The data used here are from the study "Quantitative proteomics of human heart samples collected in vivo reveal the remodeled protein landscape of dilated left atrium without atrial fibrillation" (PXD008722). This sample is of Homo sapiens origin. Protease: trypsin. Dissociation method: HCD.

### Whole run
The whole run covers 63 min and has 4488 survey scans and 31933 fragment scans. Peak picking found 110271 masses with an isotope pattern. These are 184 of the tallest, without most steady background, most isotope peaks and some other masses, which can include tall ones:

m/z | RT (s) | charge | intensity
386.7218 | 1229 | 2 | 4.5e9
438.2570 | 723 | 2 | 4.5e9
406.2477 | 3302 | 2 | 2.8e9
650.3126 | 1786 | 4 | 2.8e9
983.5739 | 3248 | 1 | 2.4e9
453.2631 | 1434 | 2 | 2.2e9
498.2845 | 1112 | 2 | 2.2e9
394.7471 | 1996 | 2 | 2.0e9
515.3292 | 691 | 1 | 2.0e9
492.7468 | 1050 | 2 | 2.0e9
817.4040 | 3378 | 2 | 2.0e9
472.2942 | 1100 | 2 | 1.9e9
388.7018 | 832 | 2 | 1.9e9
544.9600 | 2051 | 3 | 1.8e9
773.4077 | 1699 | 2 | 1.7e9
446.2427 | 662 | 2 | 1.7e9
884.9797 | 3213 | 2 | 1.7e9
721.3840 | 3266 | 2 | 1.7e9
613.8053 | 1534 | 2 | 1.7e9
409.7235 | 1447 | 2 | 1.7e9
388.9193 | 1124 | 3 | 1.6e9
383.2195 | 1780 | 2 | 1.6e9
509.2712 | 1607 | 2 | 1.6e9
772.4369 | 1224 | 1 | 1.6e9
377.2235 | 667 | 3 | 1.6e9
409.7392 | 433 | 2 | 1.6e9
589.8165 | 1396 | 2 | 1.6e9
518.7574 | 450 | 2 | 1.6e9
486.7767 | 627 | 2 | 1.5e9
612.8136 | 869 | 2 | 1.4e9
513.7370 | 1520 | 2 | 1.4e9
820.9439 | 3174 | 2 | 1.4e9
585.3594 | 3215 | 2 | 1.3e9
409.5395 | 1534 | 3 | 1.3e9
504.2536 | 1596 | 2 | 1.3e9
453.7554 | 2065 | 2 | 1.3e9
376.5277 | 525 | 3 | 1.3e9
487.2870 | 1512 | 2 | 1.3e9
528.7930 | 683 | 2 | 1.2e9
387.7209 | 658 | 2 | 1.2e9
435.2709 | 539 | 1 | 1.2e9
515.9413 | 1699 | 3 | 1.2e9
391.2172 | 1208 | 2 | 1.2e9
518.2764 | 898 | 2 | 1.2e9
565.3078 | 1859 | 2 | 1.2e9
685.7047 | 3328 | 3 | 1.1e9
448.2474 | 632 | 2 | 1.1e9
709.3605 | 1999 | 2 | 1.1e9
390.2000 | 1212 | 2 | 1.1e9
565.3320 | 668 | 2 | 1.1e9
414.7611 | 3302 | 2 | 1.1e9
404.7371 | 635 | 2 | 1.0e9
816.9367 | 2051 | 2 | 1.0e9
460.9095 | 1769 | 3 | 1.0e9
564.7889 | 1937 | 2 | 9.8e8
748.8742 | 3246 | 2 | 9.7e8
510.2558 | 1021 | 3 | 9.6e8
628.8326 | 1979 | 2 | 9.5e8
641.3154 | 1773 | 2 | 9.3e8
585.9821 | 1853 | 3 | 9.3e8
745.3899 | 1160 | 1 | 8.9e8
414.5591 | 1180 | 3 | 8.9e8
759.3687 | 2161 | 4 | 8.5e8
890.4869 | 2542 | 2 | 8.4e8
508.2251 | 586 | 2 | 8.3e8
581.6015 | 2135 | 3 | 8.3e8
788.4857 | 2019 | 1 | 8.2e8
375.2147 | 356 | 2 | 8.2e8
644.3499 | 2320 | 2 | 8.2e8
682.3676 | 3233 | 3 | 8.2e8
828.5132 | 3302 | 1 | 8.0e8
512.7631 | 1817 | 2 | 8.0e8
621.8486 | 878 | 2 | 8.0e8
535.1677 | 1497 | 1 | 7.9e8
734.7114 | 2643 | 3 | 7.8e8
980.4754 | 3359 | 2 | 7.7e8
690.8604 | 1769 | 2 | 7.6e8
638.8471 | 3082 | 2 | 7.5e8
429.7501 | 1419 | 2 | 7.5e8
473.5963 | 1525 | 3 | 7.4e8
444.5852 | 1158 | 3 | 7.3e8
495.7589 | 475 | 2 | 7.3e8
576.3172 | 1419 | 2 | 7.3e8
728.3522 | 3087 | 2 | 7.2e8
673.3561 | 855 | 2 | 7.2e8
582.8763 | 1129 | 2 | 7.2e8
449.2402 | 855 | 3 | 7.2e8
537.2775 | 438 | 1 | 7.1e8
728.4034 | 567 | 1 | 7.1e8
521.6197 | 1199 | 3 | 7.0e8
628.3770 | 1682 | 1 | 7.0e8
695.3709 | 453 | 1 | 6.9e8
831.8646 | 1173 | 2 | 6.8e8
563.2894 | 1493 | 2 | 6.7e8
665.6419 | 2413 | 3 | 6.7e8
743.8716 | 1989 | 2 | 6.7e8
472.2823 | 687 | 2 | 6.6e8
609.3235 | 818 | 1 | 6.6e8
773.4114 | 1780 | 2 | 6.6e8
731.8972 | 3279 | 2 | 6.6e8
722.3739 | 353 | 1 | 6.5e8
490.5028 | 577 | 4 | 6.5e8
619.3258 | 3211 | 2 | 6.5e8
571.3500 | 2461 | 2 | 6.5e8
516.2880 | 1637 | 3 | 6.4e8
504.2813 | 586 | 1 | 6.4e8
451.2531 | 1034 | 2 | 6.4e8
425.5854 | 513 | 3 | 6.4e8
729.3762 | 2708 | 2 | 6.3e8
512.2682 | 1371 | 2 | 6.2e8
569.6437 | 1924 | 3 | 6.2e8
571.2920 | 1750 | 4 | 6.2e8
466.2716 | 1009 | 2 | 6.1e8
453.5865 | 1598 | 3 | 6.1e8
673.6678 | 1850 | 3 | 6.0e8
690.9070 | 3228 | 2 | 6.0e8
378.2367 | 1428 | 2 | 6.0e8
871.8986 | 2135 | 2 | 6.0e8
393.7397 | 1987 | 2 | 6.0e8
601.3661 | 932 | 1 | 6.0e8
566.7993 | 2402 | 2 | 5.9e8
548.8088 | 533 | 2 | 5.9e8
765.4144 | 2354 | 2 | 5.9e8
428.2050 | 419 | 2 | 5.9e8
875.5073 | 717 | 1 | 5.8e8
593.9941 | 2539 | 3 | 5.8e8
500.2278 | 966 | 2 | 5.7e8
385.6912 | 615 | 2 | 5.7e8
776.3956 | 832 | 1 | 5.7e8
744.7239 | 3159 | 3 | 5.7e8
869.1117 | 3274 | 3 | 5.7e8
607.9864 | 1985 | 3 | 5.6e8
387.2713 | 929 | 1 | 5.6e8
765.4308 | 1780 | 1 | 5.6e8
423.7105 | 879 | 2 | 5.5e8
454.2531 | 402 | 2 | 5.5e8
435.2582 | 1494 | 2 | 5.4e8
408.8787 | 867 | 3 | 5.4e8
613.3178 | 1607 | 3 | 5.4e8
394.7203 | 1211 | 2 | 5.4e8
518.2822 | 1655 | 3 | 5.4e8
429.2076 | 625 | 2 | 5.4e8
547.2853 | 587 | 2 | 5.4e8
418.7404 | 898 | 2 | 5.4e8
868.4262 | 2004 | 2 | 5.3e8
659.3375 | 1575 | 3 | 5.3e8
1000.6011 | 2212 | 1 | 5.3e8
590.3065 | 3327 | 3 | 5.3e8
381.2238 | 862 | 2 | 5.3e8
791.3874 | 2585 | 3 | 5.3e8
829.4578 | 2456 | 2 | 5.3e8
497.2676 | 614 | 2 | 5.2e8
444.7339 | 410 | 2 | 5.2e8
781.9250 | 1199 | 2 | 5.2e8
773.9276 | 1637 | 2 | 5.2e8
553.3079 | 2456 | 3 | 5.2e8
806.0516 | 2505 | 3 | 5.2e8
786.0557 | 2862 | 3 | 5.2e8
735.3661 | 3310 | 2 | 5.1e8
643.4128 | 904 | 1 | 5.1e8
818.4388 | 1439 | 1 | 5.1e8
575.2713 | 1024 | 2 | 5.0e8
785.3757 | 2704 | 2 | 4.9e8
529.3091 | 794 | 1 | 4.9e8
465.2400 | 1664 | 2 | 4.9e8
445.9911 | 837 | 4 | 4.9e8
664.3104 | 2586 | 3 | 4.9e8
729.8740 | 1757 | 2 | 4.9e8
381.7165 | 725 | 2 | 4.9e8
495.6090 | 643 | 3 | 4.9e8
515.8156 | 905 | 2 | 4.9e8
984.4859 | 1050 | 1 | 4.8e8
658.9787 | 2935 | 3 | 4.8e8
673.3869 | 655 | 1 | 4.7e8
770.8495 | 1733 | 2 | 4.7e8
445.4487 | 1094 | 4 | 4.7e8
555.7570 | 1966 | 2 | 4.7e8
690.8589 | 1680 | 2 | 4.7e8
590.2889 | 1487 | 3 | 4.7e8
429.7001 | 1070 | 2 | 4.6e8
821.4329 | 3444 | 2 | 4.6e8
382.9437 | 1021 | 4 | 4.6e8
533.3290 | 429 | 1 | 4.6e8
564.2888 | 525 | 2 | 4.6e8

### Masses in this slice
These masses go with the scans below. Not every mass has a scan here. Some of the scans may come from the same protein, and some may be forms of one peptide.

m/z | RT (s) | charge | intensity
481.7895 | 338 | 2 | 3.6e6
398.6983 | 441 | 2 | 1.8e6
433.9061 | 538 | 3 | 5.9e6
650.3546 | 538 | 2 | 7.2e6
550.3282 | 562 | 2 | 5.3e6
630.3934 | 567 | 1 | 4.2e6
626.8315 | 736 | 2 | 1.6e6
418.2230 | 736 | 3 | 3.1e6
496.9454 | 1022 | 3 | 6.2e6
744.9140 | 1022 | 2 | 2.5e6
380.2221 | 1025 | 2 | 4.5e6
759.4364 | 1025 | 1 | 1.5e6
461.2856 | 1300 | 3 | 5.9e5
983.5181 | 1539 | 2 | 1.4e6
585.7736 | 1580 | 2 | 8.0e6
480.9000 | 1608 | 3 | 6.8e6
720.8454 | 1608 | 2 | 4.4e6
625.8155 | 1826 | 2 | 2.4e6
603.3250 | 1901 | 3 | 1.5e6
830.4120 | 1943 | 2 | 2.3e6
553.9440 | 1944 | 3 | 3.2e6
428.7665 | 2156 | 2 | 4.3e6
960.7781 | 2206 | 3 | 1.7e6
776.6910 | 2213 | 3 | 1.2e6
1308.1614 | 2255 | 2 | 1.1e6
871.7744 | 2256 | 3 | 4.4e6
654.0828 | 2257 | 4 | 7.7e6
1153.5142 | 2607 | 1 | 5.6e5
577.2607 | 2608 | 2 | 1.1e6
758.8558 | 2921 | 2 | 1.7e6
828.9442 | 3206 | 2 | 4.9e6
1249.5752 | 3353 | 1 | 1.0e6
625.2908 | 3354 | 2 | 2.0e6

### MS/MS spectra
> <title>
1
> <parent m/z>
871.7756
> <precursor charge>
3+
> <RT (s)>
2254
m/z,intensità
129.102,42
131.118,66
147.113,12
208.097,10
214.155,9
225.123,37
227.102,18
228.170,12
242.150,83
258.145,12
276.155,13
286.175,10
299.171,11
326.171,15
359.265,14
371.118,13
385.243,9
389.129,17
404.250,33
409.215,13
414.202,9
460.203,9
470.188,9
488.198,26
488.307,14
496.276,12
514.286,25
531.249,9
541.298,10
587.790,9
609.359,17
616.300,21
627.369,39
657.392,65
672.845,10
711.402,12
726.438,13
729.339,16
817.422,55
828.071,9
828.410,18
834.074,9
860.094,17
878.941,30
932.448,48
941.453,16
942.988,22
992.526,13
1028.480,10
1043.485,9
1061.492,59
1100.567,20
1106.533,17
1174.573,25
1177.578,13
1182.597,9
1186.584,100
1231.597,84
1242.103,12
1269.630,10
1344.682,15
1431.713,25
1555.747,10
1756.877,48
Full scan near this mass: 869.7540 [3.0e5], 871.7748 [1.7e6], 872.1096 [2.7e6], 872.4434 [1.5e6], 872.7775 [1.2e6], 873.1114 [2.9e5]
Likeliest peptide: LQGDSEVKPEVSLGLEDC[Carbamidomethyl]PGVKEK
Match confidence: 0.99
Alternative assignments: none
From: Armadillo repeat-containing X-linked protein 1 (ARMCX1, Q9P291)
Fragment matches: 129.102 (y1-H2O) | 147.113 (y1) | 214.155 (a2) | 225.123 (b2-NH3) | 227.102 (int PE) | 228.170 (int VK) | 242.150 (b2) | 258.145 (y2-H2O) | 276.155 (y2) | 299.171 (b3) | 326.171 (int PEV) | 389.129 (int GDSE) | 404.250 (y3) | 409.215 (y7++) | 414.202 (b4) | 531.249 (y9++) | 587.790 (y10++) | 616.300 (y11++) | 657.392 (y6) | 672.845 (y12++) | 729.339 (b7) | 817.422 (y7) | 834.074 (y23+++) | 878.941 (y16++) | 932.448 (y8) | 942.988 (y17++) | 992.526 (y18++) | 1043.485 (y9-H2O) | 1061.492 (y9) | 1100.567 (y20++) | 1174.573 (y10) | 1177.578 (y22-H2O++) | 1182.597 (b11) | 1186.584 (y22++) | 1231.597 (y11) | 1242.103 (y23-NH3++) | 1269.630 (b12) | 1344.682 (y12) | 1431.713 (y13) | 1756.877 (y16)

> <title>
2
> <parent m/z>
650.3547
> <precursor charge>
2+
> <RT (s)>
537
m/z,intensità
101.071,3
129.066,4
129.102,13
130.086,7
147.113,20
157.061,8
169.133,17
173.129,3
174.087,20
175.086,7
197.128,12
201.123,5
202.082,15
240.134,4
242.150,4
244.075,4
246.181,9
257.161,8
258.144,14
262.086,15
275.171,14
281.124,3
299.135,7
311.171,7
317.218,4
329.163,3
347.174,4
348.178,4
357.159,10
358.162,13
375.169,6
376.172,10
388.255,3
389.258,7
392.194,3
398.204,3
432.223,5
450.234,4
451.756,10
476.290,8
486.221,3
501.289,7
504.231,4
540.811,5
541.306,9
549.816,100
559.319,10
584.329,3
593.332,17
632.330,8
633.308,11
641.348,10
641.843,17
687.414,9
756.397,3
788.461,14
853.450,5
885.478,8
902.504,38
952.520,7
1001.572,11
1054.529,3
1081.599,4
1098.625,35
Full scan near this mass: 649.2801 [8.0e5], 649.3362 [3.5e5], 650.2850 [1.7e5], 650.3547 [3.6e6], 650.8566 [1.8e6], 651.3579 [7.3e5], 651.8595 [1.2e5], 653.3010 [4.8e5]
Likeliest peptide: NSPVNTKNQAVK
Match confidence: 0.99
Alternative assignments: none
From: Actin-related protein 2/3 complex subunit 5-like protein (ARPC5L, Q9BPX5)
Fragment matches: 101.071 (Q immonium) | 129.102 (y1-H2O) | 130.086 (y1-NH3) | 147.113 (y1) | 169.133 (int PV-CO) | 174.087 (a2) | 197.128 (int PV) | 202.082 (b2) | 246.181 (y2) | 281.124 (b3-H2O) | 299.135 (b3) | 311.171 (int PVN) | 317.218 (y3) | 398.204 (b4) | 451.756 (y8++) | 501.289 (y9++) | 540.811 (y10-H2O++) | 541.306 (y10-NH3++) | 549.816 (y10++) | 559.319 (y5) | 584.329 (y11-H2O++) | 593.332 (y11++) | 641.348 (precursor-H2O++) | 641.843 (precursor-NH3++) | 687.414 (y6) | 788.461 (y7) | 885.478 (y8-NH3) | 902.504 (y8) | 1001.572 (y9) | 1054.529 (b10) | 1081.599 (y10-NH3) | 1098.625 (y10)

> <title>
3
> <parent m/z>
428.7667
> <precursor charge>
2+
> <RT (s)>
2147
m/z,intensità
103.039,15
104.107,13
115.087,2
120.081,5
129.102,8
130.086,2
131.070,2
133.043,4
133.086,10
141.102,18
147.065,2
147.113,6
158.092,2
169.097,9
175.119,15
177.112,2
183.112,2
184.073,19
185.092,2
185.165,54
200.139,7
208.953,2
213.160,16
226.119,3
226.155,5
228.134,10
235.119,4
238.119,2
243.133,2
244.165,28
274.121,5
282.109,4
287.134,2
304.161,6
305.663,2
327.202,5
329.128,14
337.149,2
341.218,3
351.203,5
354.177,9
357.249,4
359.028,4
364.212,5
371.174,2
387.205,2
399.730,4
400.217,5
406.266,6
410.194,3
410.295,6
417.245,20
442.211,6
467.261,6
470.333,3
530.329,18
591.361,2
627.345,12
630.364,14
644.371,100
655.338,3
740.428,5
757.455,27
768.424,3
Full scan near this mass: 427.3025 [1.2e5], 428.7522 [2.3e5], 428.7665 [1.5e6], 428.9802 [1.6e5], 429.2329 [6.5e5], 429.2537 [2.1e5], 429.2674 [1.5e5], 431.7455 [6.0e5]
Likeliest peptide: VLNILER
Match confidence: 0.99
Alternative assignments: none
From: Armadillo repeat-containing X-linked protein 1 (ARMCX1, Q9P291)
Fragment matches: 158.092 (y1-NH3) | 175.119 (y1) | 185.165 (a2) | 200.139 (int LN-CO) | 213.160 (b2) | 228.134 (int LN) | 243.133 (int LE) | 287.134 (y2-NH3) | 304.161 (y2) | 327.202 (b3) | 341.218 (int LNI) | 400.217 (y3-NH3) | 417.245 (y3) | 530.329 (y4) | 627.345 (y5-NH3) | 644.371 (y5) | 740.428 (y6-NH3) | 757.455 (y6)

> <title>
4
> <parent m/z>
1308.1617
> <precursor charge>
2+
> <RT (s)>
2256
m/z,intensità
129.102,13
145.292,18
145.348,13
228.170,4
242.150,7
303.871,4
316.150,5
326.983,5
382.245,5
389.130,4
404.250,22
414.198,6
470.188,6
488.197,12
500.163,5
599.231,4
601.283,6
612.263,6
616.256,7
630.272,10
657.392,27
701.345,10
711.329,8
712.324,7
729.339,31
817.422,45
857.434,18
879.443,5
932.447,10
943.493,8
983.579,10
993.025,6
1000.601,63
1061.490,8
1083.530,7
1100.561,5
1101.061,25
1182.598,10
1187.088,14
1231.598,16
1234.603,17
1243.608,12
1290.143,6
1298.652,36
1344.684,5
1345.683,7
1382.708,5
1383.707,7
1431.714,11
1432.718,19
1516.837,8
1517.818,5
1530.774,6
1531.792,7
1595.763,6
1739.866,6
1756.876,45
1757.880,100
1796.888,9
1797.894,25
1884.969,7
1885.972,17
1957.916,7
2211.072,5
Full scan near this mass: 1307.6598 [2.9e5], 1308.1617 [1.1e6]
Likeliest peptide: LQGDSEVKPEVSLGLEDC[Carbamidomethyl]PGVKEK isolated at M+2
Match confidence: 0.99
Alternative assignments: none
From: Armadillo repeat-containing X-linked protein 1 (ARMCX1, Q9P291)
Fragment matches: 129.102 (y1-H2O) | 228.170 (int VK) | 242.150 (b2) | 316.150 (int SEV) | 382.245 (int PGVK) | 389.130 (int GDSE) | 404.250 (y3) | 414.198 (b4) | 612.263 (b6-H2O) | 630.272 (b6) | 657.392 (y6) | 701.345 (a7) | 711.329 (b7-H2O) | 729.339 (b7) | 817.422 (y7) | 857.434 (b8) | 932.447 (y8) | 1061.490 (y9) | 1083.530 (b10) | 1100.561 (y20++) | 1101.061 (y20++ M+1) | 1182.598 (b11) | 1231.598 (y11) | 1298.652 (precursor-NH3++) | 1344.684 (y12) | 1345.683 (y12 M+1) | 1382.708 (b13) | 1383.707 (b13 M+1) | 1431.714 (y13) | 1432.718 (y13 M+1) | 1530.774 (y14) | 1756.876 (y16) | 1757.880 (y16 M+1) | 1796.888 (b17) | 1797.894 (b17 M+1) | 1884.969 (y17) | 1885.972 (y17 M+1)

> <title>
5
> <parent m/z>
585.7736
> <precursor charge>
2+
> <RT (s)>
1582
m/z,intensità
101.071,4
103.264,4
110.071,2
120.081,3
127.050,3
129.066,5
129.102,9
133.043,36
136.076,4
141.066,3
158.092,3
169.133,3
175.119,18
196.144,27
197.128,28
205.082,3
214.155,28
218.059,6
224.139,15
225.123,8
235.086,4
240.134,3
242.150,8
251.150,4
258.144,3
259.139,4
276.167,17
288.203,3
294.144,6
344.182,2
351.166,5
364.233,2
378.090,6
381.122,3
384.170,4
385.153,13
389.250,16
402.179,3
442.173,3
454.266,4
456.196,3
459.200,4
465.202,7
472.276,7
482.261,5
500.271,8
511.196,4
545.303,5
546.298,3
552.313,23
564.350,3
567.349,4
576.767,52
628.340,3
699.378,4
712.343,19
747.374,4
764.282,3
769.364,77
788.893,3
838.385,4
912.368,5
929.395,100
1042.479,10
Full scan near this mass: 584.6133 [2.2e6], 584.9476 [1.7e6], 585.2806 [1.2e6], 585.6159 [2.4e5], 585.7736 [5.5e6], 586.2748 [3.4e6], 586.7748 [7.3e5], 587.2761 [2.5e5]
Likeliest peptide: QLC[Carbamidomethyl]GC[Carbamidomethyl]YLTR
Match confidence: 0.99
Alternative assignments: none
From: Trimethyllysine dioxygenase, mitochondrial (TMLHE, Q9NVH6)
Fragment matches: 101.071 (a1) | 133.043 (C(cam) immonium) | 136.076 (Y immonium) | 158.092 (y1-NH3) | 175.119 (y1) | 214.155 (a2) | 218.059 (int C[Carbamidomethyl]G) | 224.139 (b2-H2O) | 225.123 (b2-NH3) | 242.150 (b2) | 259.139 (y2-NH3) | 276.167 (y2) | 378.090 (int C[Carbamidomethyl]GC[Carbamidomethyl]) | 381.122 (int GC[Carbamidomethyl]Y) | 384.170 (b3-H2O) | 385.153 (b3-NH3) | 389.250 (y3) | 402.179 (b3) | 442.173 (b4-NH3) | 456.196 (y7-H2O++) | 459.200 (b4) | 465.202 (y7++) | 552.313 (y4) | 576.767 (precursor-H2O++) | 712.343 (y5) | 764.282 (b6-H2O) | 769.364 (y6) | 912.368 (y7-NH3) | 929.395 (y7) | 1042.479 (y8)

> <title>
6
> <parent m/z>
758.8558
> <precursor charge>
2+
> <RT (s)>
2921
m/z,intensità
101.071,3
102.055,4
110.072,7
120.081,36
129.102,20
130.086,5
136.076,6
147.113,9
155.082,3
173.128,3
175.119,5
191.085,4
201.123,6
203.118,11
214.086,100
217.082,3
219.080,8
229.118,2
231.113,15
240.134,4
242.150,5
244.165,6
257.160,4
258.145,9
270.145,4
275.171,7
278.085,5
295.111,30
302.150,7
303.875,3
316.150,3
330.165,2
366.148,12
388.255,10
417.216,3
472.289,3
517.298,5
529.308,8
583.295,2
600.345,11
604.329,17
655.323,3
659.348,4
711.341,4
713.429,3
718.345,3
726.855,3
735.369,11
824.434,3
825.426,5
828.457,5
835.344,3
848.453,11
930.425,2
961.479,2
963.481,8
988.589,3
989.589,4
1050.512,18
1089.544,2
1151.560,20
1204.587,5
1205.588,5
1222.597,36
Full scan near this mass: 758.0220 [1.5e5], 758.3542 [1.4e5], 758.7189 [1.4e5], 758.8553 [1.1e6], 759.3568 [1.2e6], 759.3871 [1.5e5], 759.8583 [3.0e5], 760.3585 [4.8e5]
Likeliest peptide: FM[Oxidation]ATSDLMSELQK
Match confidence: 0.99
Alternative assignments: none
From: Cullin-associated NEDD8-dissociated protein 2 (CAND2, O75155)
Fragment matches: 101.071 (Q immonium) | 102.055 (E immonium) | 120.081 (F immonium) | 129.102 (y1-H2O) | 130.086 (y1-NH3) | 147.113 (y1) | 191.085 (int M[Oxidation]A-CO) | 201.123 (int DL-CO) | 217.082 (int SE) | 219.080 (int M[Oxidation]A) | 229.118 (int DL) | 231.113 (b2-CH4SO) | 242.150 (int LQ) | 257.160 (y2-H2O) | 258.145 (y2-NH3) | 275.171 (y2) | 295.111 (b2) | 302.150 (b3-CH4SO) | 316.150 (int SDL) | 330.165 (int SEL) | 366.148 (b3) | 388.255 (y3) | 517.298 (y4) | 604.329 (y5) | 718.345 (y6-NH3) | 726.855 (precursor-CH4SO++) | 735.369 (y6) | 848.453 (y7) | 963.481 (y8) | 1050.512 (y9) | 1151.560 (y10) | 1204.587 (y11-H2O) | 1205.588 (y11-H2O M+1) | 1222.597 (y11)

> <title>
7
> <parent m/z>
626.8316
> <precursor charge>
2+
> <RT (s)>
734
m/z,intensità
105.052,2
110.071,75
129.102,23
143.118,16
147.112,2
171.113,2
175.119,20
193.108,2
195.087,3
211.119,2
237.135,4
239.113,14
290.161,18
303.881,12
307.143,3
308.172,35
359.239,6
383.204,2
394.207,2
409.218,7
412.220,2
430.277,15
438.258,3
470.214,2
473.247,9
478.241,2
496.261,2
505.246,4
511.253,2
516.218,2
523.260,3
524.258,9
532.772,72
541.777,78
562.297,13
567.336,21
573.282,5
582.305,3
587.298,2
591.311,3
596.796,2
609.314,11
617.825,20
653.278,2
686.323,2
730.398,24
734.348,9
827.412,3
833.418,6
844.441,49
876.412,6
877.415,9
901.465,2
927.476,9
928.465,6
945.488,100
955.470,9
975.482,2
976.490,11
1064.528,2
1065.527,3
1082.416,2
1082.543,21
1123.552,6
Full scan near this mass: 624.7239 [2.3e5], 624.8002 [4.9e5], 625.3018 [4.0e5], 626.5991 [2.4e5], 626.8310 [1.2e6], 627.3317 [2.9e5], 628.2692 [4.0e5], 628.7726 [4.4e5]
Likeliest peptide: AVHTNYHAALR
Match confidence: 0.99
Alternative assignments: none
From: 4'-phosphopantetheine phosphatase (PANK4, Q9NVE7)
Fragment matches: 110.071 (H immonium) | 143.118 (a2) | 171.113 (b2) | 175.119 (y1) | 211.119 (int HT-CO) | 237.135 (int VH) | 239.113 (int HT) | 290.161 (b3-H2O) | 308.172 (b3) | 359.239 (y3) | 409.218 (b4) | 430.277 (y4) | 473.247 (y8++) | 505.246 (b5-H2O) | 516.218 (int HTNY) | 523.260 (b5) | 532.772 (y9-H2O++) | 541.777 (y9++) | 567.336 (y5) | 582.305 (y10-H2O++) | 591.311 (y10++) | 617.825 (precursor-H2O++) | 686.323 (b6) | 730.398 (y6) | 827.412 (y7-NH3) | 844.441 (y7) | 876.412 (b8-H2O) | 927.476 (y8-H2O) | 928.465 (y8-NH3) | 945.488 (y8) | 1064.528 (y9-H2O) | 1065.527 (y9-NH3) | 1082.543 (y9)

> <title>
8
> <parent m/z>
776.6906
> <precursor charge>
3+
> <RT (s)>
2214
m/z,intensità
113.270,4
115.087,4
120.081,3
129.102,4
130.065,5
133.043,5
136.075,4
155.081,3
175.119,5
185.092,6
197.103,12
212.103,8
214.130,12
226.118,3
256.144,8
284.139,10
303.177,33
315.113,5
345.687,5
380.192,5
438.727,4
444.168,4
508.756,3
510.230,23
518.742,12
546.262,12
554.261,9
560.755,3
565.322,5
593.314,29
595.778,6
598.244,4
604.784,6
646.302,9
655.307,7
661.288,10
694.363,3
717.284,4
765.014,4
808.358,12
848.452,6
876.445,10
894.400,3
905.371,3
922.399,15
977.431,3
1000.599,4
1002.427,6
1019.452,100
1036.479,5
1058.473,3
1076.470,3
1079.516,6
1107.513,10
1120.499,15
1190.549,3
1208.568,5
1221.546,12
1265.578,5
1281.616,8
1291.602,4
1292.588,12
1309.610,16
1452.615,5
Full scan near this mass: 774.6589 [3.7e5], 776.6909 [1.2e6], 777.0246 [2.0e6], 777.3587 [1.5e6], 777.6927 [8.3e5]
Likeliest peptide: GRPGPQPWC[Carbamidomethyl]ATTPNFDQDQR
Match confidence: 0.99
Alternative assignments: none
From: Coagulation factor XII (F12, P00748)
Fragment matches: 120.081 (F immonium) | 133.043 (C(cam) immonium) | 155.081 (int PG) | 175.119 (y1) | 197.103 (b2-NH3) | 212.103 (int PN) | 214.130 (b2) | 226.118 (int PQ) | 256.144 (int PW-CO) | 284.139 (int PW) | 303.177 (y2) | 345.687 (b7++) | 380.192 (int PGPQ) | 438.727 (b8++) | 444.168 (int PWC[Carbamidomethyl]) | 510.230 (y8++) | 518.742 (b9++) | 546.262 (y4) | 554.261 (b10++) | 560.755 (y9++) | 565.322 (a6) | 593.314 (b6) | 595.778 (b11-H2O++) | 604.784 (b11++) | 646.302 (b12-H2O++) | 655.307 (b12++) | 661.288 (y5) | 717.284 (int PNFDQD) | 808.358 (y6) | 848.452 (a8) | 876.445 (b8) | 905.371 (y7-NH3) | 922.399 (y7) | 1002.427 (y8-NH3) | 1019.452 (y8) | 1036.479 (b9) | 1079.516 (a10) | 1107.513 (b10) | 1120.499 (y9) | 1190.549 (b11-H2O) | 1208.568 (b11) | 1221.546 (y10) | 1281.616 (a12) | 1291.602 (b12-H2O) | 1292.588 (y11) | 1309.610 (b12) | 1452.615 (y12)

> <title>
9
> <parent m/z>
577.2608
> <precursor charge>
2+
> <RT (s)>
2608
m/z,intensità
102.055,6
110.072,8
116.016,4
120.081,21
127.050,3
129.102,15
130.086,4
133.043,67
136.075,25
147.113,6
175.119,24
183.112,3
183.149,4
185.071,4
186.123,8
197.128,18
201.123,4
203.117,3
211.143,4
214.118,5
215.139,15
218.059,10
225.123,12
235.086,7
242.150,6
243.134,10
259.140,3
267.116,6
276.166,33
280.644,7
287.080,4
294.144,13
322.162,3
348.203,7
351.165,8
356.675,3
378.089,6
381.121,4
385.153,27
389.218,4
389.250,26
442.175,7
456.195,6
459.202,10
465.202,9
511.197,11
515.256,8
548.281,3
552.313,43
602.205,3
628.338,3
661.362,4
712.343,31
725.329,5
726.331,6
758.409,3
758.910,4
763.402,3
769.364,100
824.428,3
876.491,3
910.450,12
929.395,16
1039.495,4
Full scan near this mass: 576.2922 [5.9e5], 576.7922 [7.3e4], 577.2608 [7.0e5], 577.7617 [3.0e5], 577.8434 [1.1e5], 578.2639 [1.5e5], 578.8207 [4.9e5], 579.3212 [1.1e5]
Against scan 5, this peptide measures about 17.03 Da lighter. Shared peaks include scan 5's y1, y2, y3, y4, y5, y6, y7 and y7++. Moved by the same mass: that scan's b2 to 225.123, b3 to 385.153, b4 to 442.175.
Likeliest peptide: [Gln->pyro-Glu]-QLC[Carbamidomethyl]GC[Carbamidomethyl]YLTR
Match confidence: 0.99
Alternative assignments: none
From: Trimethyllysine dioxygenase, mitochondrial (TMLHE, Q9NVH6)
Fragment matches: 133.043 (C(cam) immonium) | 136.075 (Y immonium) | 175.119 (y1) | 197.128 (a2) | 215.139 (int LT) | 218.059 (int C[Carbamidomethyl]G) | 225.123 (b2) | 259.140 (y2-NH3) | 276.166 (y2) | 356.675 (y5++) | 378.089 (int C[Carbamidomethyl]GC[Carbamidomethyl]) | 381.121 (int GC[Carbamidomethyl]Y) | 385.153 (b3) | 389.250 (y3) | 442.175 (b4) | 456.195 (y7-H2O++) | 465.202 (y7++) | 552.313 (y4) | 602.205 (b5) | 712.343 (y5) | 769.364 (y6) | 929.395 (y7)

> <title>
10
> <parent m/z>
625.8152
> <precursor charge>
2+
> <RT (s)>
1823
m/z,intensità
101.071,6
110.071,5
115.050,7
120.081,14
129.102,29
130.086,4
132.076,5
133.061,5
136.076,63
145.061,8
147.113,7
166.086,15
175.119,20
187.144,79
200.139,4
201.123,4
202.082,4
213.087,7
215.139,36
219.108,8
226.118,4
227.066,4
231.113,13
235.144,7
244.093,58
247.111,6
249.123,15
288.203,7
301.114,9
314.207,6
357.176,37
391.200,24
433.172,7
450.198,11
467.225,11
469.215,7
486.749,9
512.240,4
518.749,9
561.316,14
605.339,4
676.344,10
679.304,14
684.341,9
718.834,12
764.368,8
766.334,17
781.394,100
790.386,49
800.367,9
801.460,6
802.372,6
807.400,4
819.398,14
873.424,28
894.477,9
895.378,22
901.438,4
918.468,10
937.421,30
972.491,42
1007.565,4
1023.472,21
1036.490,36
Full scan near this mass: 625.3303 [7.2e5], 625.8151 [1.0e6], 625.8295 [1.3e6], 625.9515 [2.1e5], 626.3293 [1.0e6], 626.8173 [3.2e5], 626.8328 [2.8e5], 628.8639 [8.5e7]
Likeliest peptide: TIVM[Oxidation]NDC[Carbamidomethyl]IIR
Match confidence: 0.99
Alternative assignments: none
From: Dynactin subunit 5 (DCTN5, Q9BTE1)
Fragment matches: 175.119 (y1) | 187.144 (a2) | 215.139 (b2) | 288.203 (y2) | 314.207 (b3) | 469.215 (y7++) | 486.749 (y8-CH4SO++) | 518.749 (y8++) | 561.316 (y4) | 676.344 (y5) | 790.386 (y6) | 873.424 (y7-CH4SO) | 937.421 (y7) | 972.491 (y8-CH4SO) | 1036.490 (y8)
Likely co-fragmented peptide: DQLLPPSPNNR (2+), giving 244.093 (b2) | 357.176 (b3) | 684.341 (y6) | 781.394 (y7) | 894.477 (y8) | 1007.565 (y9)

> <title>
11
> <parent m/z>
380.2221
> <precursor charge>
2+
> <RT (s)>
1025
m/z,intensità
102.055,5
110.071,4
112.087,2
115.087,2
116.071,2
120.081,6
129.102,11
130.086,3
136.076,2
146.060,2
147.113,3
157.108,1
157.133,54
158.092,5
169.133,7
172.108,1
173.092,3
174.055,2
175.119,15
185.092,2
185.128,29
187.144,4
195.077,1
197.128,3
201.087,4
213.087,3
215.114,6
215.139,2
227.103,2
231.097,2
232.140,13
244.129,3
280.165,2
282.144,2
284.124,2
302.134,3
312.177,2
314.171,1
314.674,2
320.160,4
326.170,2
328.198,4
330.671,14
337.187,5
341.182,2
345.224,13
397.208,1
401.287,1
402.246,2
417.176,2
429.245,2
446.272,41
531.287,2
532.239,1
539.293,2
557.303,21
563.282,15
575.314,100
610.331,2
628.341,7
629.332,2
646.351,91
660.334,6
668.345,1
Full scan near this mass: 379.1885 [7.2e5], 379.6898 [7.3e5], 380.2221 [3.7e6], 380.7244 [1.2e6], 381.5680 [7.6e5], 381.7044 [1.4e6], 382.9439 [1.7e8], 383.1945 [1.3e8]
Likeliest peptide: LAETLGR
Match confidence: 0.99
Alternative assignments: none
From: LIM and senescent cell antigen-like-containing domain protein 1 (LIMS1, P48059)
Fragment matches: 102.055 (E immonium) | 112.087 (R-NH3 immonium) | 157.108 (y1-H2O) | 157.133 (a2) | 158.092 (y1-NH3) | 173.092 (int AE-CO) | 175.119 (y1) | 185.128 (b2) | 187.144 (int TL-CO) | 197.128 (int TL-H2O) | 201.087 (int AE) | 213.087 (int ET-H2O) | 215.114 (y2-NH3) | 215.139 (int TL) | 231.097 (int ET) | 232.140 (y2) | 284.124 (int AET-H2O) | 302.134 (int AET) | 314.171 (b3) | 314.674 (y6-H2O++) | 328.198 (y3-NH3) | 345.224 (y3) | 397.208 (b4-H2O) | 429.245 (y4-NH3) | 446.272 (y4) | 557.303 (y5-H2O) | 575.314 (y5) | 628.341 (y6-H2O) | 646.351 (y6)

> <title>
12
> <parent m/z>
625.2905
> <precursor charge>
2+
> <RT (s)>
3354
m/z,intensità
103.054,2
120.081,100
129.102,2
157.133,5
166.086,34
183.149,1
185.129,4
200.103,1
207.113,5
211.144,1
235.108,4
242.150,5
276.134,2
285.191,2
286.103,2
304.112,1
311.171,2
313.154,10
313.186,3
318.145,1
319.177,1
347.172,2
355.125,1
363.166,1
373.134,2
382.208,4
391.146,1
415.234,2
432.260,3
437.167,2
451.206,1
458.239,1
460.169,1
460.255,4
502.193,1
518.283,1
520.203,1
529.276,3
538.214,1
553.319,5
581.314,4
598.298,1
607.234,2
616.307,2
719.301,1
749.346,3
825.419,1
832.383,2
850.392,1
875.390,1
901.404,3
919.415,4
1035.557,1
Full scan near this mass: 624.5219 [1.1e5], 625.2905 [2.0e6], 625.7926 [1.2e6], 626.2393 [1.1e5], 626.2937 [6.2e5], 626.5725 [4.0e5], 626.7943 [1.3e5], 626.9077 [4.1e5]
Likeliest peptide: LAGAFSSDTSFF
Match confidence: 0.99
Alternative assignments: none
From: Rab3 GTPase-activating protein catalytic subunit (RAB3GAP1, Q15042)
Fragment matches: 120.081 (F immonium) | 157.133 (a2) | 166.086 (y1) | 185.129 (b2) | 200.103 (int AGA) | 207.113 (int FS-CO) | 235.108 (int FS) | 242.150 (b3) | 276.134 (int GAF) | 285.191 (a4) | 286.103 (int SDT-H2O) | 304.112 (int SDT) | 313.154 (y2) | 313.186 (b4) | 347.172 (int AGAF) | 363.166 (int GAFS) | 391.146 (int SSDT) | 432.260 (a5) | 437.167 (int FSSD) | 460.255 (b5) | 529.276 (b6-H2O) | 616.307 (b7-H2O) | 749.346 (b8) | 832.383 (b9-H2O) | 850.392 (b9) | 919.415 (b10-H2O)

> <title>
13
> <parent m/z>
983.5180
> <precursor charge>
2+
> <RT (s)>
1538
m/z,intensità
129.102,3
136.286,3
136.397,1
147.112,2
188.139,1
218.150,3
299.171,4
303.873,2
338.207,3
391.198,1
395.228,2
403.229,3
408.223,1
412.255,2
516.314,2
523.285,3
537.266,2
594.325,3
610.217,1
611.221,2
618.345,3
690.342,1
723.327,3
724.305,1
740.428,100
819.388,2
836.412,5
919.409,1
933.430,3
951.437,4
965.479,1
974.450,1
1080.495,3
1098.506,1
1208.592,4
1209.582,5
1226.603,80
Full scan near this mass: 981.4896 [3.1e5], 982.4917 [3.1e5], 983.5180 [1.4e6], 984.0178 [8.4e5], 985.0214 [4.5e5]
Likeliest peptide: no reliable match

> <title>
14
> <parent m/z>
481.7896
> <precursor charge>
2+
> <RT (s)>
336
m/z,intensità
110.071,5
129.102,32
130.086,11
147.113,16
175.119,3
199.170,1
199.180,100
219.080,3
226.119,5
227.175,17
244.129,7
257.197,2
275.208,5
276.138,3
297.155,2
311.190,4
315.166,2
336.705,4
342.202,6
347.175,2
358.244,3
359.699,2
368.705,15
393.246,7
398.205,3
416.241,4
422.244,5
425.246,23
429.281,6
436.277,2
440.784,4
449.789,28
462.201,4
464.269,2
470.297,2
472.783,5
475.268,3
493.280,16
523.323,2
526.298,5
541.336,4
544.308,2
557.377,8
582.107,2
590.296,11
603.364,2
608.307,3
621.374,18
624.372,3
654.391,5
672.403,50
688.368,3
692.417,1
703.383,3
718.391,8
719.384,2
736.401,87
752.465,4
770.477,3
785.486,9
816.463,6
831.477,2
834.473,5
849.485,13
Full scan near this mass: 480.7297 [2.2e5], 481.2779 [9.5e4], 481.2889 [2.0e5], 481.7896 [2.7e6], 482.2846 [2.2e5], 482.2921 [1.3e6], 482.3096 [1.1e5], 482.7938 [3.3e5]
Likeliest peptide: LIDKAM[Oxidation]KK
Match confidence: 0.99
Alternative assignments: none
From: Mitochondrial fission 1 protein (FIS1, Q9Y3D6)
Fragment matches: 129.102 (y1-H2O) | 130.086 (y1-NH3) | 147.113 (y1) | 199.180 (a2) | 219.080 (int AM[Oxidation]) | 227.175 (b2) | 244.129 (int DK) | 257.197 (y2-H2O) | 275.208 (y2) | 276.138 (int M[Oxidation]K) | 311.190 (y5++) | 315.166 (int DKA) | 336.705 (y6-CH4SO++) | 342.202 (b3) | 347.175 (int KAM[Oxidation]) | 358.244 (y3-CH4SO) | 359.699 (y6-H2O++) | 368.705 (y6++) | 393.246 (y7-CH4SO++) | 416.241 (y7-H2O++) | 422.244 (y3) | 425.246 (y7++) | 429.281 (y4-CH4SO) | 449.789 (precursor-CH4SO++) | 462.201 (int DKAM[Oxidation]) | 470.297 (b4) | 472.783 (precursor-H2O++) | 475.268 (y4-H2O) | 493.280 (y4) | 523.323 (b5-H2O) | 541.336 (b5) | 557.377 (y5-CH4SO) | 621.374 (y5) | 624.372 (b6-CH4SO) | 672.403 (y6-CH4SO) | 688.368 (b6) | 718.391 (y6-H2O) | 736.401 (y6) | 752.465 (b7-CH4SO) | 785.486 (y7-CH4SO) | 816.463 (b7) | 831.477 (y7-H2O) | 849.485 (y7)

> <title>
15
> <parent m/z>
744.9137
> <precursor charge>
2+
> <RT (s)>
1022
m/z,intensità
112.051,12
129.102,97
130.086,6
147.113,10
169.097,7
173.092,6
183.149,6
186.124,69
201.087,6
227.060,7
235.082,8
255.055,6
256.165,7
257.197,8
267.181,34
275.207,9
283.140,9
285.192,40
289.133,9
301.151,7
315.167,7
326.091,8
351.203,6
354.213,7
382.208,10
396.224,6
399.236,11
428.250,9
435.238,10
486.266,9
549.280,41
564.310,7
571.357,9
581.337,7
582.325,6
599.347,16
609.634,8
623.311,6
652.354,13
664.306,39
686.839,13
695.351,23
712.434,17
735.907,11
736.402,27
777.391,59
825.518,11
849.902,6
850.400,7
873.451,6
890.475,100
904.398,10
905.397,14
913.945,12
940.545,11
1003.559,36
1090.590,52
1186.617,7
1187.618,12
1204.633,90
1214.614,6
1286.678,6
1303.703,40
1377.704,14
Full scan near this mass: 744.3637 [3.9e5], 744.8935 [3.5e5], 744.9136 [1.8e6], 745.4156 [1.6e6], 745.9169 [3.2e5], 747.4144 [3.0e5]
Likeliest peptide: GKVNSIIIDNC[Carbamidomethyl]KK
Match confidence: 0.99
Alternative assignments: none
From: Adenylyl cyclase-associated protein 2 (CAP2, P40123)
Fragment matches: 129.102 (y1-H2O) | 130.086 (y1-NH3) | 147.113 (y1) | 169.097 (b2-NH3) | 186.124 (b2) | 257.197 (a3) | 267.181 (b3-H2O) | 275.207 (y2) | 283.140 (int VNS-H2O) | 285.192 (b3) | 289.133 (int C[Carbamidomethyl]K) | 301.151 (int VNS) | 315.167 (int NSI) | 382.208 (b4-NH3) | 399.236 (b4) | 428.250 (int NSII) | 435.238 (y3) | 486.266 (b5) | 549.280 (y4) | 571.357 (a6) | 581.337 (b6-H2O) | 582.325 (b6-NH3) | 599.347 (b6) | 652.354 (y11++) | 664.306 (y5) | 712.434 (b7) | 735.907 (precursor-H2O++) | 736.402 (precursor-NH3++) | 777.391 (y6) | 825.518 (b8) | 873.451 (y7-NH3) | 890.475 (y7) | 940.545 (b9) | 1003.559 (y8) | 1090.590 (y9) | 1186.617 (y10-H2O) | 1204.633 (y10) | 1214.614 (b11) | 1286.678 (y11-NH3) | 1303.703 (y11)

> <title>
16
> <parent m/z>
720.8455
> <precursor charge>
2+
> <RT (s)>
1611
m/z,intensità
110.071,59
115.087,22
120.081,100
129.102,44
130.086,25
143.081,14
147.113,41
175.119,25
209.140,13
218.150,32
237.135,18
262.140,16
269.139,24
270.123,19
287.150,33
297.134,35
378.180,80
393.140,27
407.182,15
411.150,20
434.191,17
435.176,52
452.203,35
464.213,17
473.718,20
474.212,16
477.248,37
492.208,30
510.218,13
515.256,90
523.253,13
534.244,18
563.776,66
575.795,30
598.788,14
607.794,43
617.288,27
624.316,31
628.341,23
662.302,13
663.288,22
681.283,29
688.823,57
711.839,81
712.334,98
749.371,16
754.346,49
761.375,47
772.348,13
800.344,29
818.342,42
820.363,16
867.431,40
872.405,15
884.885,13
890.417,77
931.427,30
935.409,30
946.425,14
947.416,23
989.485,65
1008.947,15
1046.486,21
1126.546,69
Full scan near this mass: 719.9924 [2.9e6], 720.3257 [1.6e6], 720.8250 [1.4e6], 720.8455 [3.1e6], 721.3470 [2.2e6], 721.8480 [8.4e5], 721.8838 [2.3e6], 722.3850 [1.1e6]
Likeliest peptide: QWHVEHFVC[Carbamidomethyl]AK
Match confidence: 0.99
Alternative assignments: none
From: LIM and senescent cell antigen-like-containing domain protein 1 (LIMS1, P48059) (or a close relative)
Fragment matches: 110.071 (H immonium) | 120.081 (F immonium) | 129.102 (y1-H2O) | 130.086 (y1-NH3) | 147.113 (y1) | 209.140 (int HV-CO) | 218.150 (y2) | 237.135 (int HV) | 287.150 (a2) | 297.134 (b2-H2O) | 378.180 (y3) | 434.191 (b3-H2O) | 435.176 (b3-NH3) | 452.203 (b3) | 473.718 (b7-H2O++) | 474.212 (b7-NH3++) | 477.248 (y4) | 523.253 (b8-H2O++) | 534.244 (b4-NH3) | 563.776 (y9++) | 624.316 (y5) | 662.302 (b5-H2O) | 663.288 (b5-NH3) | 711.839 (precursor-H2O++) | 712.334 (precursor-NH3++) | 761.375 (y6) | 800.344 (b6-NH3) | 872.405 (y7-H2O) | 890.417 (y7) | 946.425 (b7-H2O) | 947.416 (b7-NH3) | 989.485 (y8) | 1046.486 (b8-NH3) | 1126.546 (y9)

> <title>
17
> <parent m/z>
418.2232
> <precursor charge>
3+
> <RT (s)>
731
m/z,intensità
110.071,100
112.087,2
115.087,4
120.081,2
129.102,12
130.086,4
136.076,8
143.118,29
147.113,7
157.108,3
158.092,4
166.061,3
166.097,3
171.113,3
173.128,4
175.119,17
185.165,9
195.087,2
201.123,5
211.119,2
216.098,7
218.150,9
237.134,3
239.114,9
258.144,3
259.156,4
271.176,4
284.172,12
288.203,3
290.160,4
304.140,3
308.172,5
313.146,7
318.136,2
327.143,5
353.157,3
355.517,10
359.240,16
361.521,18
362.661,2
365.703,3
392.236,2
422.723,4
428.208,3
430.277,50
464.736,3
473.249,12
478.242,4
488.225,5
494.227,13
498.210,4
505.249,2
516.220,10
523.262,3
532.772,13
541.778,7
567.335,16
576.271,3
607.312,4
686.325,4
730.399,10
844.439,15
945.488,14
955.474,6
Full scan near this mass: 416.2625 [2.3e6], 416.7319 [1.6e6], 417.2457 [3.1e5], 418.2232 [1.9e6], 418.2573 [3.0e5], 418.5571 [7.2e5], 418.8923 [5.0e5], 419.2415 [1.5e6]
Same neutral mass as scan 7, in a different charge state and at about the same time. Recurring here: that scan's y3, y4, y5, y6, y7, y8, y8++ and y9++.
Likeliest peptide: AVHTNYHAALR
Match confidence: 0.99
Alternative assignments: none
From: 4'-phosphopantetheine phosphatase (PANK4, Q9NVE7)
Fragment matches: 110.071 (H immonium) | 112.087 (R-NH3 immonium) | 136.076 (Y immonium) | 143.118 (a2) | 157.108 (y1-H2O) | 158.092 (y1-NH3) | 171.113 (b2) | 175.119 (y1) | 211.119 (int HT-CO) | 216.098 (int TN) | 237.134 (int VH) | 239.114 (int HT) | 271.176 (y2-NH3) | 284.172 (y5++) | 288.203 (y2) | 290.160 (b3-H2O) | 308.172 (b3) | 353.157 (int HTN) | 359.240 (y3) | 361.521 (y9+++) | 365.703 (y6++) | 422.723 (y7++) | 430.277 (y4) | 464.736 (y8-NH3++) | 473.249 (y8++) | 505.249 (b5-H2O) | 516.220 (int HTNY) | 523.262 (b5) | 532.772 (y9-H2O++) | 541.778 (y9++) | 567.335 (y5) | 686.325 (b6) | 730.399 (y6) | 844.439 (y7) | 945.488 (y8)

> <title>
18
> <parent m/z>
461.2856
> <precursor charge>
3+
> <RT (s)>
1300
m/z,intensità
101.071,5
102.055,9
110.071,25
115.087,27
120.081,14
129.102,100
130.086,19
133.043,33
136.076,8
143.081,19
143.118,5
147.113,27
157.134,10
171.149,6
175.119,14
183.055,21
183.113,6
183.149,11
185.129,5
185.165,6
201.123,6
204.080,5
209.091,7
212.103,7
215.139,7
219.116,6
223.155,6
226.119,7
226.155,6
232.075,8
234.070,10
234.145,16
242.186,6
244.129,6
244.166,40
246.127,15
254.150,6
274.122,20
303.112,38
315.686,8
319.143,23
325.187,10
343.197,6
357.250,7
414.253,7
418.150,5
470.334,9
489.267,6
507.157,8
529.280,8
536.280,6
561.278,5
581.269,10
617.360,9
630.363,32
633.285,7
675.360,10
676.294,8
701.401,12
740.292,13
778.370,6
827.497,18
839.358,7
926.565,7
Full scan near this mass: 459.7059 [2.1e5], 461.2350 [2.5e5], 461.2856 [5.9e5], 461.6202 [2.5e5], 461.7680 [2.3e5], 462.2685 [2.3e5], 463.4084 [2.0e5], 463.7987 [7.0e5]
Likeliest peptide: LDKVVPLKENVK
Match confidence: 0.90
Alternative assignments: none
From: E3 ubiquitin-protein ligase MYCBP2 (MYCBP2, O75592)
Fragment matches: 102.055 (E immonium) | 129.102 (y1-H2O) | 130.086 (y1-NH3) | 147.113 (y1) | 201.123 (a2) | 343.197 (y3-NH3) | 414.253 (y7++) | 489.267 (y4) | 617.360 (y5) | 827.497 (y7) | 926.565 (y8)

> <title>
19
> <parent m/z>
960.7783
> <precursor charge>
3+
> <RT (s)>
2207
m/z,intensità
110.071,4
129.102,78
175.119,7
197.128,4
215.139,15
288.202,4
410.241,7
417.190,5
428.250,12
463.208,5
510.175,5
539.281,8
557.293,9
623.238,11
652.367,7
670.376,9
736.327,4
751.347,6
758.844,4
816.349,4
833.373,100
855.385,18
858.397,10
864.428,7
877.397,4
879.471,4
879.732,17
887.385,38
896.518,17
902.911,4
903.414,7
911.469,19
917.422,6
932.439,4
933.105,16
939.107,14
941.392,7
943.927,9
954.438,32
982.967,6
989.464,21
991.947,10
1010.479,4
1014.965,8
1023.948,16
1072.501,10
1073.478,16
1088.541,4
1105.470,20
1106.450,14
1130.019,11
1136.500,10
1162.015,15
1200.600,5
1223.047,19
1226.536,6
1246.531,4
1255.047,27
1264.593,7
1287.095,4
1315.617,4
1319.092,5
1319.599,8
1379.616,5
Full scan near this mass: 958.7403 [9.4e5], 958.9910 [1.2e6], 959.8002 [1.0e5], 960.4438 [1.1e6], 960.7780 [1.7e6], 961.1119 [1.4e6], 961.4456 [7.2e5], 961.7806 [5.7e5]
Likeliest peptide: ELKGELYC[Carbamidomethyl]LPC[Carbamidomethyl]HDKM[Oxidation]GVPIC[Carbamidomethyl]GAC[Carbamidomethyl]R isolated at M+1
Match confidence: 0.99
Alternative assignments: none
From: LIM and senescent cell antigen-like-containing domain protein 1 (LIMS1, P48059) (or a close relative)
Fragment matches: 110.071 (H immonium) | 175.119 (y1) | 197.128 (int VP) | 215.139 (a2) | 410.241 (b4-H2O) | 417.190 (y7++) | 428.250 (b4) | 463.208 (y4) | 510.175 (int PC[Carbamidomethyl]HD) | 539.281 (b5-H2O) | 557.293 (b5) | 623.238 (y5) | 652.367 (b6-H2O) | 670.376 (b6) | 736.327 (y6) | 758.844 (y13++) | 816.349 (y7-NH3) | 833.373 (y7) | 855.385 (y15-CH4SO++) | 879.732 (y22+++) | 887.385 (y15++) | 917.422 (y23+++) | 932.439 (y8) | 939.107 (precursor-CH4SO+++) | 943.927 (y16++) | 954.438 (precursor-H2O+++) | 989.464 (y9) | 991.947 (y17-CH4SO++) | 1014.965 (b17-H2O++) | 1023.948 (y17++) | 1072.501 (b18++) | 1073.478 (y18-CH4SO++) | 1088.541 (b9-H2O) | 1105.470 (y18++) | 1130.019 (y19-CH4SO++) | 1136.500 (y10) | 1162.015 (y19++) | 1200.600 (y11-CH4SO) | 1223.047 (y21-CH4SO++) | 1226.536 (y20++) | 1246.531 (y21-NH3++) | 1255.047 (y21++) | 1264.593 (y11) | 1287.095 (y22-CH4SO++) | 1315.617 (y12-CH4SO) | 1319.092 (y22++) | 1319.599 (y22++ M+1) | 1379.616 (y12)

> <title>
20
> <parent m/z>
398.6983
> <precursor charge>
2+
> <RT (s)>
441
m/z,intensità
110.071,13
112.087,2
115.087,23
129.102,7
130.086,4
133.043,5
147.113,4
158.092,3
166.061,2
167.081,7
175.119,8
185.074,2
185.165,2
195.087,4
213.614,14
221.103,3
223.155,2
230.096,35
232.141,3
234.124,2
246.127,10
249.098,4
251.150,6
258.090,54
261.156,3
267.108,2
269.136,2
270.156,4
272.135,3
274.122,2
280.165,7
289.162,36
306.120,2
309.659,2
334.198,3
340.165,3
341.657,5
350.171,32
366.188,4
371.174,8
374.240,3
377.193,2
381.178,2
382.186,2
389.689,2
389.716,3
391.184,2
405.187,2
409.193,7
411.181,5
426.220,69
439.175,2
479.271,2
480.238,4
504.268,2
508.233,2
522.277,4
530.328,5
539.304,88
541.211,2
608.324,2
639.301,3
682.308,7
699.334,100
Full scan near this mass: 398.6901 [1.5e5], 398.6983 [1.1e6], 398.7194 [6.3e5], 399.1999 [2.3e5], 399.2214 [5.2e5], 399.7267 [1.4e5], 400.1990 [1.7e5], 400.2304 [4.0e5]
Likeliest peptide: PC[Carbamidomethyl]LHGGR
Match confidence: 0.99
Alternative assignments: none
From: Coagulation factor XII (F12, P00748)
Fragment matches: 110.071 (H immonium) | 112.087 (R-NH3 immonium) | 133.043 (C(cam) immonium) | 158.092 (y1-NH3) | 175.119 (y1) | 195.087 (int HG) | 213.614 (y4++) | 223.155 (int LH-CO) | 230.096 (a2) | 232.141 (y2) | 251.150 (int LH) | 258.090 (b2) | 270.156 (y5++) | 272.135 (y3-NH3) | 274.122 (b5-H2O++) | 289.162 (y3) | 341.657 (y6-NH3++) | 350.171 (y6++) | 371.174 (b3) | 389.689 (precursor-H2O++) | 409.193 (y4-NH3) | 411.181 (int C[Carbamidomethyl]LH) | 426.220 (y4) | 480.238 (a4) | 508.233 (b4) | 522.277 (y5-NH3) | 539.304 (y5) | 682.308 (y6-NH3) | 699.334 (y6)

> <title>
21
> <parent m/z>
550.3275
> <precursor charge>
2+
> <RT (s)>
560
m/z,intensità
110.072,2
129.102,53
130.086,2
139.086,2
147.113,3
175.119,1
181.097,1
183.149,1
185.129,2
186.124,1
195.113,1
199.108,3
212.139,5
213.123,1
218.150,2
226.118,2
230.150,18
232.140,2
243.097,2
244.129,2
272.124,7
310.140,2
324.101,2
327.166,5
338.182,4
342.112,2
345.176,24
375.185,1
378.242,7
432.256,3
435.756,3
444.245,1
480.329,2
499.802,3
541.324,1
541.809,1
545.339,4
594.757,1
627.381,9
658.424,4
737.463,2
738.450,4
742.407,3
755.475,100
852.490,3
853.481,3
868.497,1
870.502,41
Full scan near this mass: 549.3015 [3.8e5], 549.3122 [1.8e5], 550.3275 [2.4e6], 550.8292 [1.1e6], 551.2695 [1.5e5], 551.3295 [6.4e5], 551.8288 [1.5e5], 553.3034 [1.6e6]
Likeliest peptide: TKDPIIREK
Match confidence: 0.99
Alternative assignments: none
From: Armadillo repeat-containing X-linked protein 1 (ARMCX1, Q9P291)
Fragment matches: 129.102 (y1-H2O) | 130.086 (y1-NH3) | 147.113 (y1) | 212.139 (b2-H2O) | 213.123 (b2-NH3) | 230.150 (b2) | 244.129 (int KD) | 327.166 (b3-H2O) | 345.176 (b3) | 378.242 (y6++) | 432.256 (y3) | 435.756 (y7++) | 480.329 (int PIIR) | 499.802 (y8++) | 541.324 (precursor-H2O++) | 541.809 (precursor-NH3++) | 545.339 (y4) | 658.424 (y5) | 737.463 (y6-H2O) | 738.450 (y6-NH3) | 755.475 (y6) | 852.490 (y7-H2O) | 853.481 (y7-NH3) | 870.502 (y7)

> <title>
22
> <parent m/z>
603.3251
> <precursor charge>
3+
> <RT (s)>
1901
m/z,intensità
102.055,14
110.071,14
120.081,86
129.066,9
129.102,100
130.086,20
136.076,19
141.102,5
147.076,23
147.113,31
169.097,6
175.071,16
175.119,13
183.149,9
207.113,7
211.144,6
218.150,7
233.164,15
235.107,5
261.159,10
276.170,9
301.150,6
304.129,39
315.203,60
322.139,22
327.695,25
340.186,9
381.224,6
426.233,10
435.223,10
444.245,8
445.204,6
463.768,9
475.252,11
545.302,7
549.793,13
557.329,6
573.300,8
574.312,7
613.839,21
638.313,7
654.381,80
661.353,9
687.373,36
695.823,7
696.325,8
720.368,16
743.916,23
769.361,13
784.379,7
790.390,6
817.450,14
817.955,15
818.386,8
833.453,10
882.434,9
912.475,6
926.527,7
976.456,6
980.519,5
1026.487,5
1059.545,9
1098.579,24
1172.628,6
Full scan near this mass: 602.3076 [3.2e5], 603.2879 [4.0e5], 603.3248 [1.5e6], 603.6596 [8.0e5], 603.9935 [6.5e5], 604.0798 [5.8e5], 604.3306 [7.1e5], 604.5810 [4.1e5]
Likeliest peptide: SSFLFKGDGSKPLEPAK
Match confidence: 0.99
Alternative assignments: none
From: E3 ubiquitin-protein ligase MYCBP2 (MYCBP2, O75592)
Fragment matches: 102.055 (E immonium) | 120.081 (F immonium) | 129.102 (y1-H2O) | 130.086 (y1-NH3) | 141.102 (int PA-CO) | 147.076 (a2) | 147.113 (y1) | 169.097 (int PA) | 175.071 (b2) | 183.149 (int PL-CO) | 207.113 (int SF-CO) | 211.144 (int PL) | 218.150 (y2) | 233.164 (int FL-CO) | 235.107 (int SF) | 261.159 (int FL) | 276.170 (int FK) | 301.150 (int KGD) | 304.129 (b3-H2O) | 315.203 (y3) | 322.139 (b3) | 327.695 (y6++) | 340.186 (int PLE) | 426.233 (y4-H2O) | 435.223 (b4) | 444.245 (y4) | 463.768 (y9++) | 545.302 (y15+++) | 549.793 (y11++) | 557.329 (y5) | 574.312 (y16+++) | 613.839 (y12++) | 654.381 (y6) | 687.373 (y13++) | 743.916 (y14++) | 817.450 (y15++) | 817.955 (y15++ M+1) | 882.434 (b8) | 926.527 (y9) | 1026.487 (b10) | 1098.579 (y11)

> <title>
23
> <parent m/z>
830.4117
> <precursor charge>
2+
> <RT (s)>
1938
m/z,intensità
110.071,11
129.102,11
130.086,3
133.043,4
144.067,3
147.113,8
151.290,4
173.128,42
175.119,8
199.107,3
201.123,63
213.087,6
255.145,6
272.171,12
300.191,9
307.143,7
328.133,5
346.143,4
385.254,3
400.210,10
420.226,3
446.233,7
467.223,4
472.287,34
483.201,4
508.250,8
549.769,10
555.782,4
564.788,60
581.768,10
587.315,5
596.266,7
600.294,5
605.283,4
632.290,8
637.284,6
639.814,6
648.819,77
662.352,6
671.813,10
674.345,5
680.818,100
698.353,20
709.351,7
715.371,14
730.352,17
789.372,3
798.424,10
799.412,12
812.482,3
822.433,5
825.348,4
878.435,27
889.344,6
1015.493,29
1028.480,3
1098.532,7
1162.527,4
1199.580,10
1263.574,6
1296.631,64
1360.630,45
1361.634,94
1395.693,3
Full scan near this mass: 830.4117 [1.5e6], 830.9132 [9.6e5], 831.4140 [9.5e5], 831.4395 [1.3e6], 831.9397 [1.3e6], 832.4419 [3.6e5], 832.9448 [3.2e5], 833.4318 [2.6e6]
Likeliest peptide: SIVPTM[Oxidation]HYQDSLPR
Match confidence: 0.99
Alternative assignments: none
From: Carnitine O-palmitoyltransferase 2, mitochondrial (CPT2, P23786)
Fragment matches: 110.071 (H immonium) | 173.128 (a2) | 175.119 (y1) | 199.107 (int PT) | 201.123 (b2) | 255.145 (y2-NH3) | 272.171 (y2) | 300.191 (b3) | 328.133 (int PTM[Oxidation]-H2O) | 346.143 (int PTM[Oxidation]) | 385.254 (y3) | 472.287 (y4) | 483.201 (int PTM[Oxidation]H) | 508.250 (y8++) | 549.769 (y9-CH4SO++) | 581.768 (y9++) | 587.315 (y5) | 600.294 (y10-CH4SO++) | 632.290 (y10++) | 648.819 (y11-CH4SO++) | 671.813 (y11-H2O++) | 680.818 (y11++) | 698.353 (y12-CH4SO++) | 715.371 (y6) | 730.352 (y12++) | 878.435 (y7) | 1015.493 (y8) | 1098.532 (y9-CH4SO) | 1162.527 (y9) | 1199.580 (y10-CH4SO) | 1263.574 (y10) | 1296.631 (y11-CH4SO) | 1360.630 (y11) | 1395.693 (y12-CH4SO)

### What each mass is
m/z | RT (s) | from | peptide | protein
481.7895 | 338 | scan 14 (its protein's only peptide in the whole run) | LIDKAM[Oxidation]KK | FIS1 (rests on one peptide)
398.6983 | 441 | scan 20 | PC[Carbamidomethyl]LHGGR | F12
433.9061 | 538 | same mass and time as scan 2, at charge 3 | NSPVNTKNQAVK | ARPC5L
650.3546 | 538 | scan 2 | NSPVNTKNQAVK | ARPC5L
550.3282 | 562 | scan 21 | TKDPIIREK | ARMCX1
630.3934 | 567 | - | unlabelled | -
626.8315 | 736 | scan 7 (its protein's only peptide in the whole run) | AVHTNYHAALR | PANK4 (rests on one peptide)
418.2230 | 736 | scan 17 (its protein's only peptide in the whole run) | AVHTNYHAALR | PANK4 (rests on one peptide)
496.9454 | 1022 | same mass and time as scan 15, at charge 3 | GKVNSIIIDNC[Carbamidomethyl]KK | CAP2
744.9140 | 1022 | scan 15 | GKVNSIIIDNC[Carbamidomethyl]KK | CAP2
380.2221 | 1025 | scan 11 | LAETLGR | LIMS1
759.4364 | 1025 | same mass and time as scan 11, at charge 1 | LAETLGR | LIMS1
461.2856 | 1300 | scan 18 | LDKVVPLKENVK | MYCBP2
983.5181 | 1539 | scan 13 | unlabelled | -
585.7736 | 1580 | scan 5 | QLC[Carbamidomethyl]GC[Carbamidomethyl]YLTR | TMLHE
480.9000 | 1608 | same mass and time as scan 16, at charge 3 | QWHVEHFVC[Carbamidomethyl]AK | LIMS1 (or a close relative)
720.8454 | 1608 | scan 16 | QWHVEHFVC[Carbamidomethyl]AK | LIMS1 (or a close relative)
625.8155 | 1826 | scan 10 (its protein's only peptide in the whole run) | TIVM[Oxidation]NDC[Carbamidomethyl]IIR | DCTN5 (rests on one peptide)
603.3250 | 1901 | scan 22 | SSFLFKGDGSKPLEPAK | MYCBP2
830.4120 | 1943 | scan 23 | SIVPTM[Oxidation]HYQDSLPR | CPT2
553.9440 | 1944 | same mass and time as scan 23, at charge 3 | SIVPTM[Oxidation]HYQDSLPR | CPT2
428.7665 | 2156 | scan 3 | VLNILER | ARMCX1
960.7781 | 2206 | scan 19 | ELKGELYC[Carbamidomethyl]LPC[Carbamidomethyl]HDKM[Oxidation]GVPIC[Carbamidomethyl]GAC[Carbamidomethyl]R isolated at M+1 | LIMS1 (or a close relative)
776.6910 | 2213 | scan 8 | GRPGPQPWC[Carbamidomethyl]ATTPNFDQDQR | F12
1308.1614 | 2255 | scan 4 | LQGDSEVKPEVSLGLEDC[Carbamidomethyl]PGVKEK isolated at M+2 | ARMCX1
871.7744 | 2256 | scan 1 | LQGDSEVKPEVSLGLEDC[Carbamidomethyl]PGVKEK | ARMCX1
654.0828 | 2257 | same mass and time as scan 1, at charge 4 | LQGDSEVKPEVSLGLEDC[Carbamidomethyl]PGVKEK | ARMCX1
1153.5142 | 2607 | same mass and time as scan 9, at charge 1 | [Gln->pyro-Glu]-QLC[Carbamidomethyl]GC[Carbamidomethyl]YLTR | TMLHE
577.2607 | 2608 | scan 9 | [Gln->pyro-Glu]-QLC[Carbamidomethyl]GC[Carbamidomethyl]YLTR | TMLHE
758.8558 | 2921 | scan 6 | FM[Oxidation]ATSDLMSELQK | CAND2
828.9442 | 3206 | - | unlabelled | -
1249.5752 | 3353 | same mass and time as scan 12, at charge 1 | LAGAFSSDTSFF | RAB3GAP1
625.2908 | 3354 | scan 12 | LAGAFSSDTSFF | RAB3GAP1

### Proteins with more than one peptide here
- Scans 1, 3, 4 and 21: 3 peptides of Armadillo repeat-containing X-linked protein 1 (ARMCX1, Q9P291). These scans cover residues 70-93, 210-216 and 258-266 of its 453 residues.
- Scans 8 and 20: 2 peptides of Coagulation factor XII (F12, P00748). These scans cover residues 65-84 and 182-188 of its 615 residues.
- Scans 11, 16 and 19: 3 peptides of LIM and senescent cell antigen-like-containing domain protein 1 (LIMS1, P48059). These scans cover residues 174-197, 211-221 and 318-324 of its 325 residues. 2 of the peptides could also come from a close relative.
- Scans 18 and 22: 2 peptides of E3 ubiquitin-protein ligase MYCBP2 (MYCBP2, O75592). These scans cover residues 1817-1828 and 3004-3020 of its 4678 residues.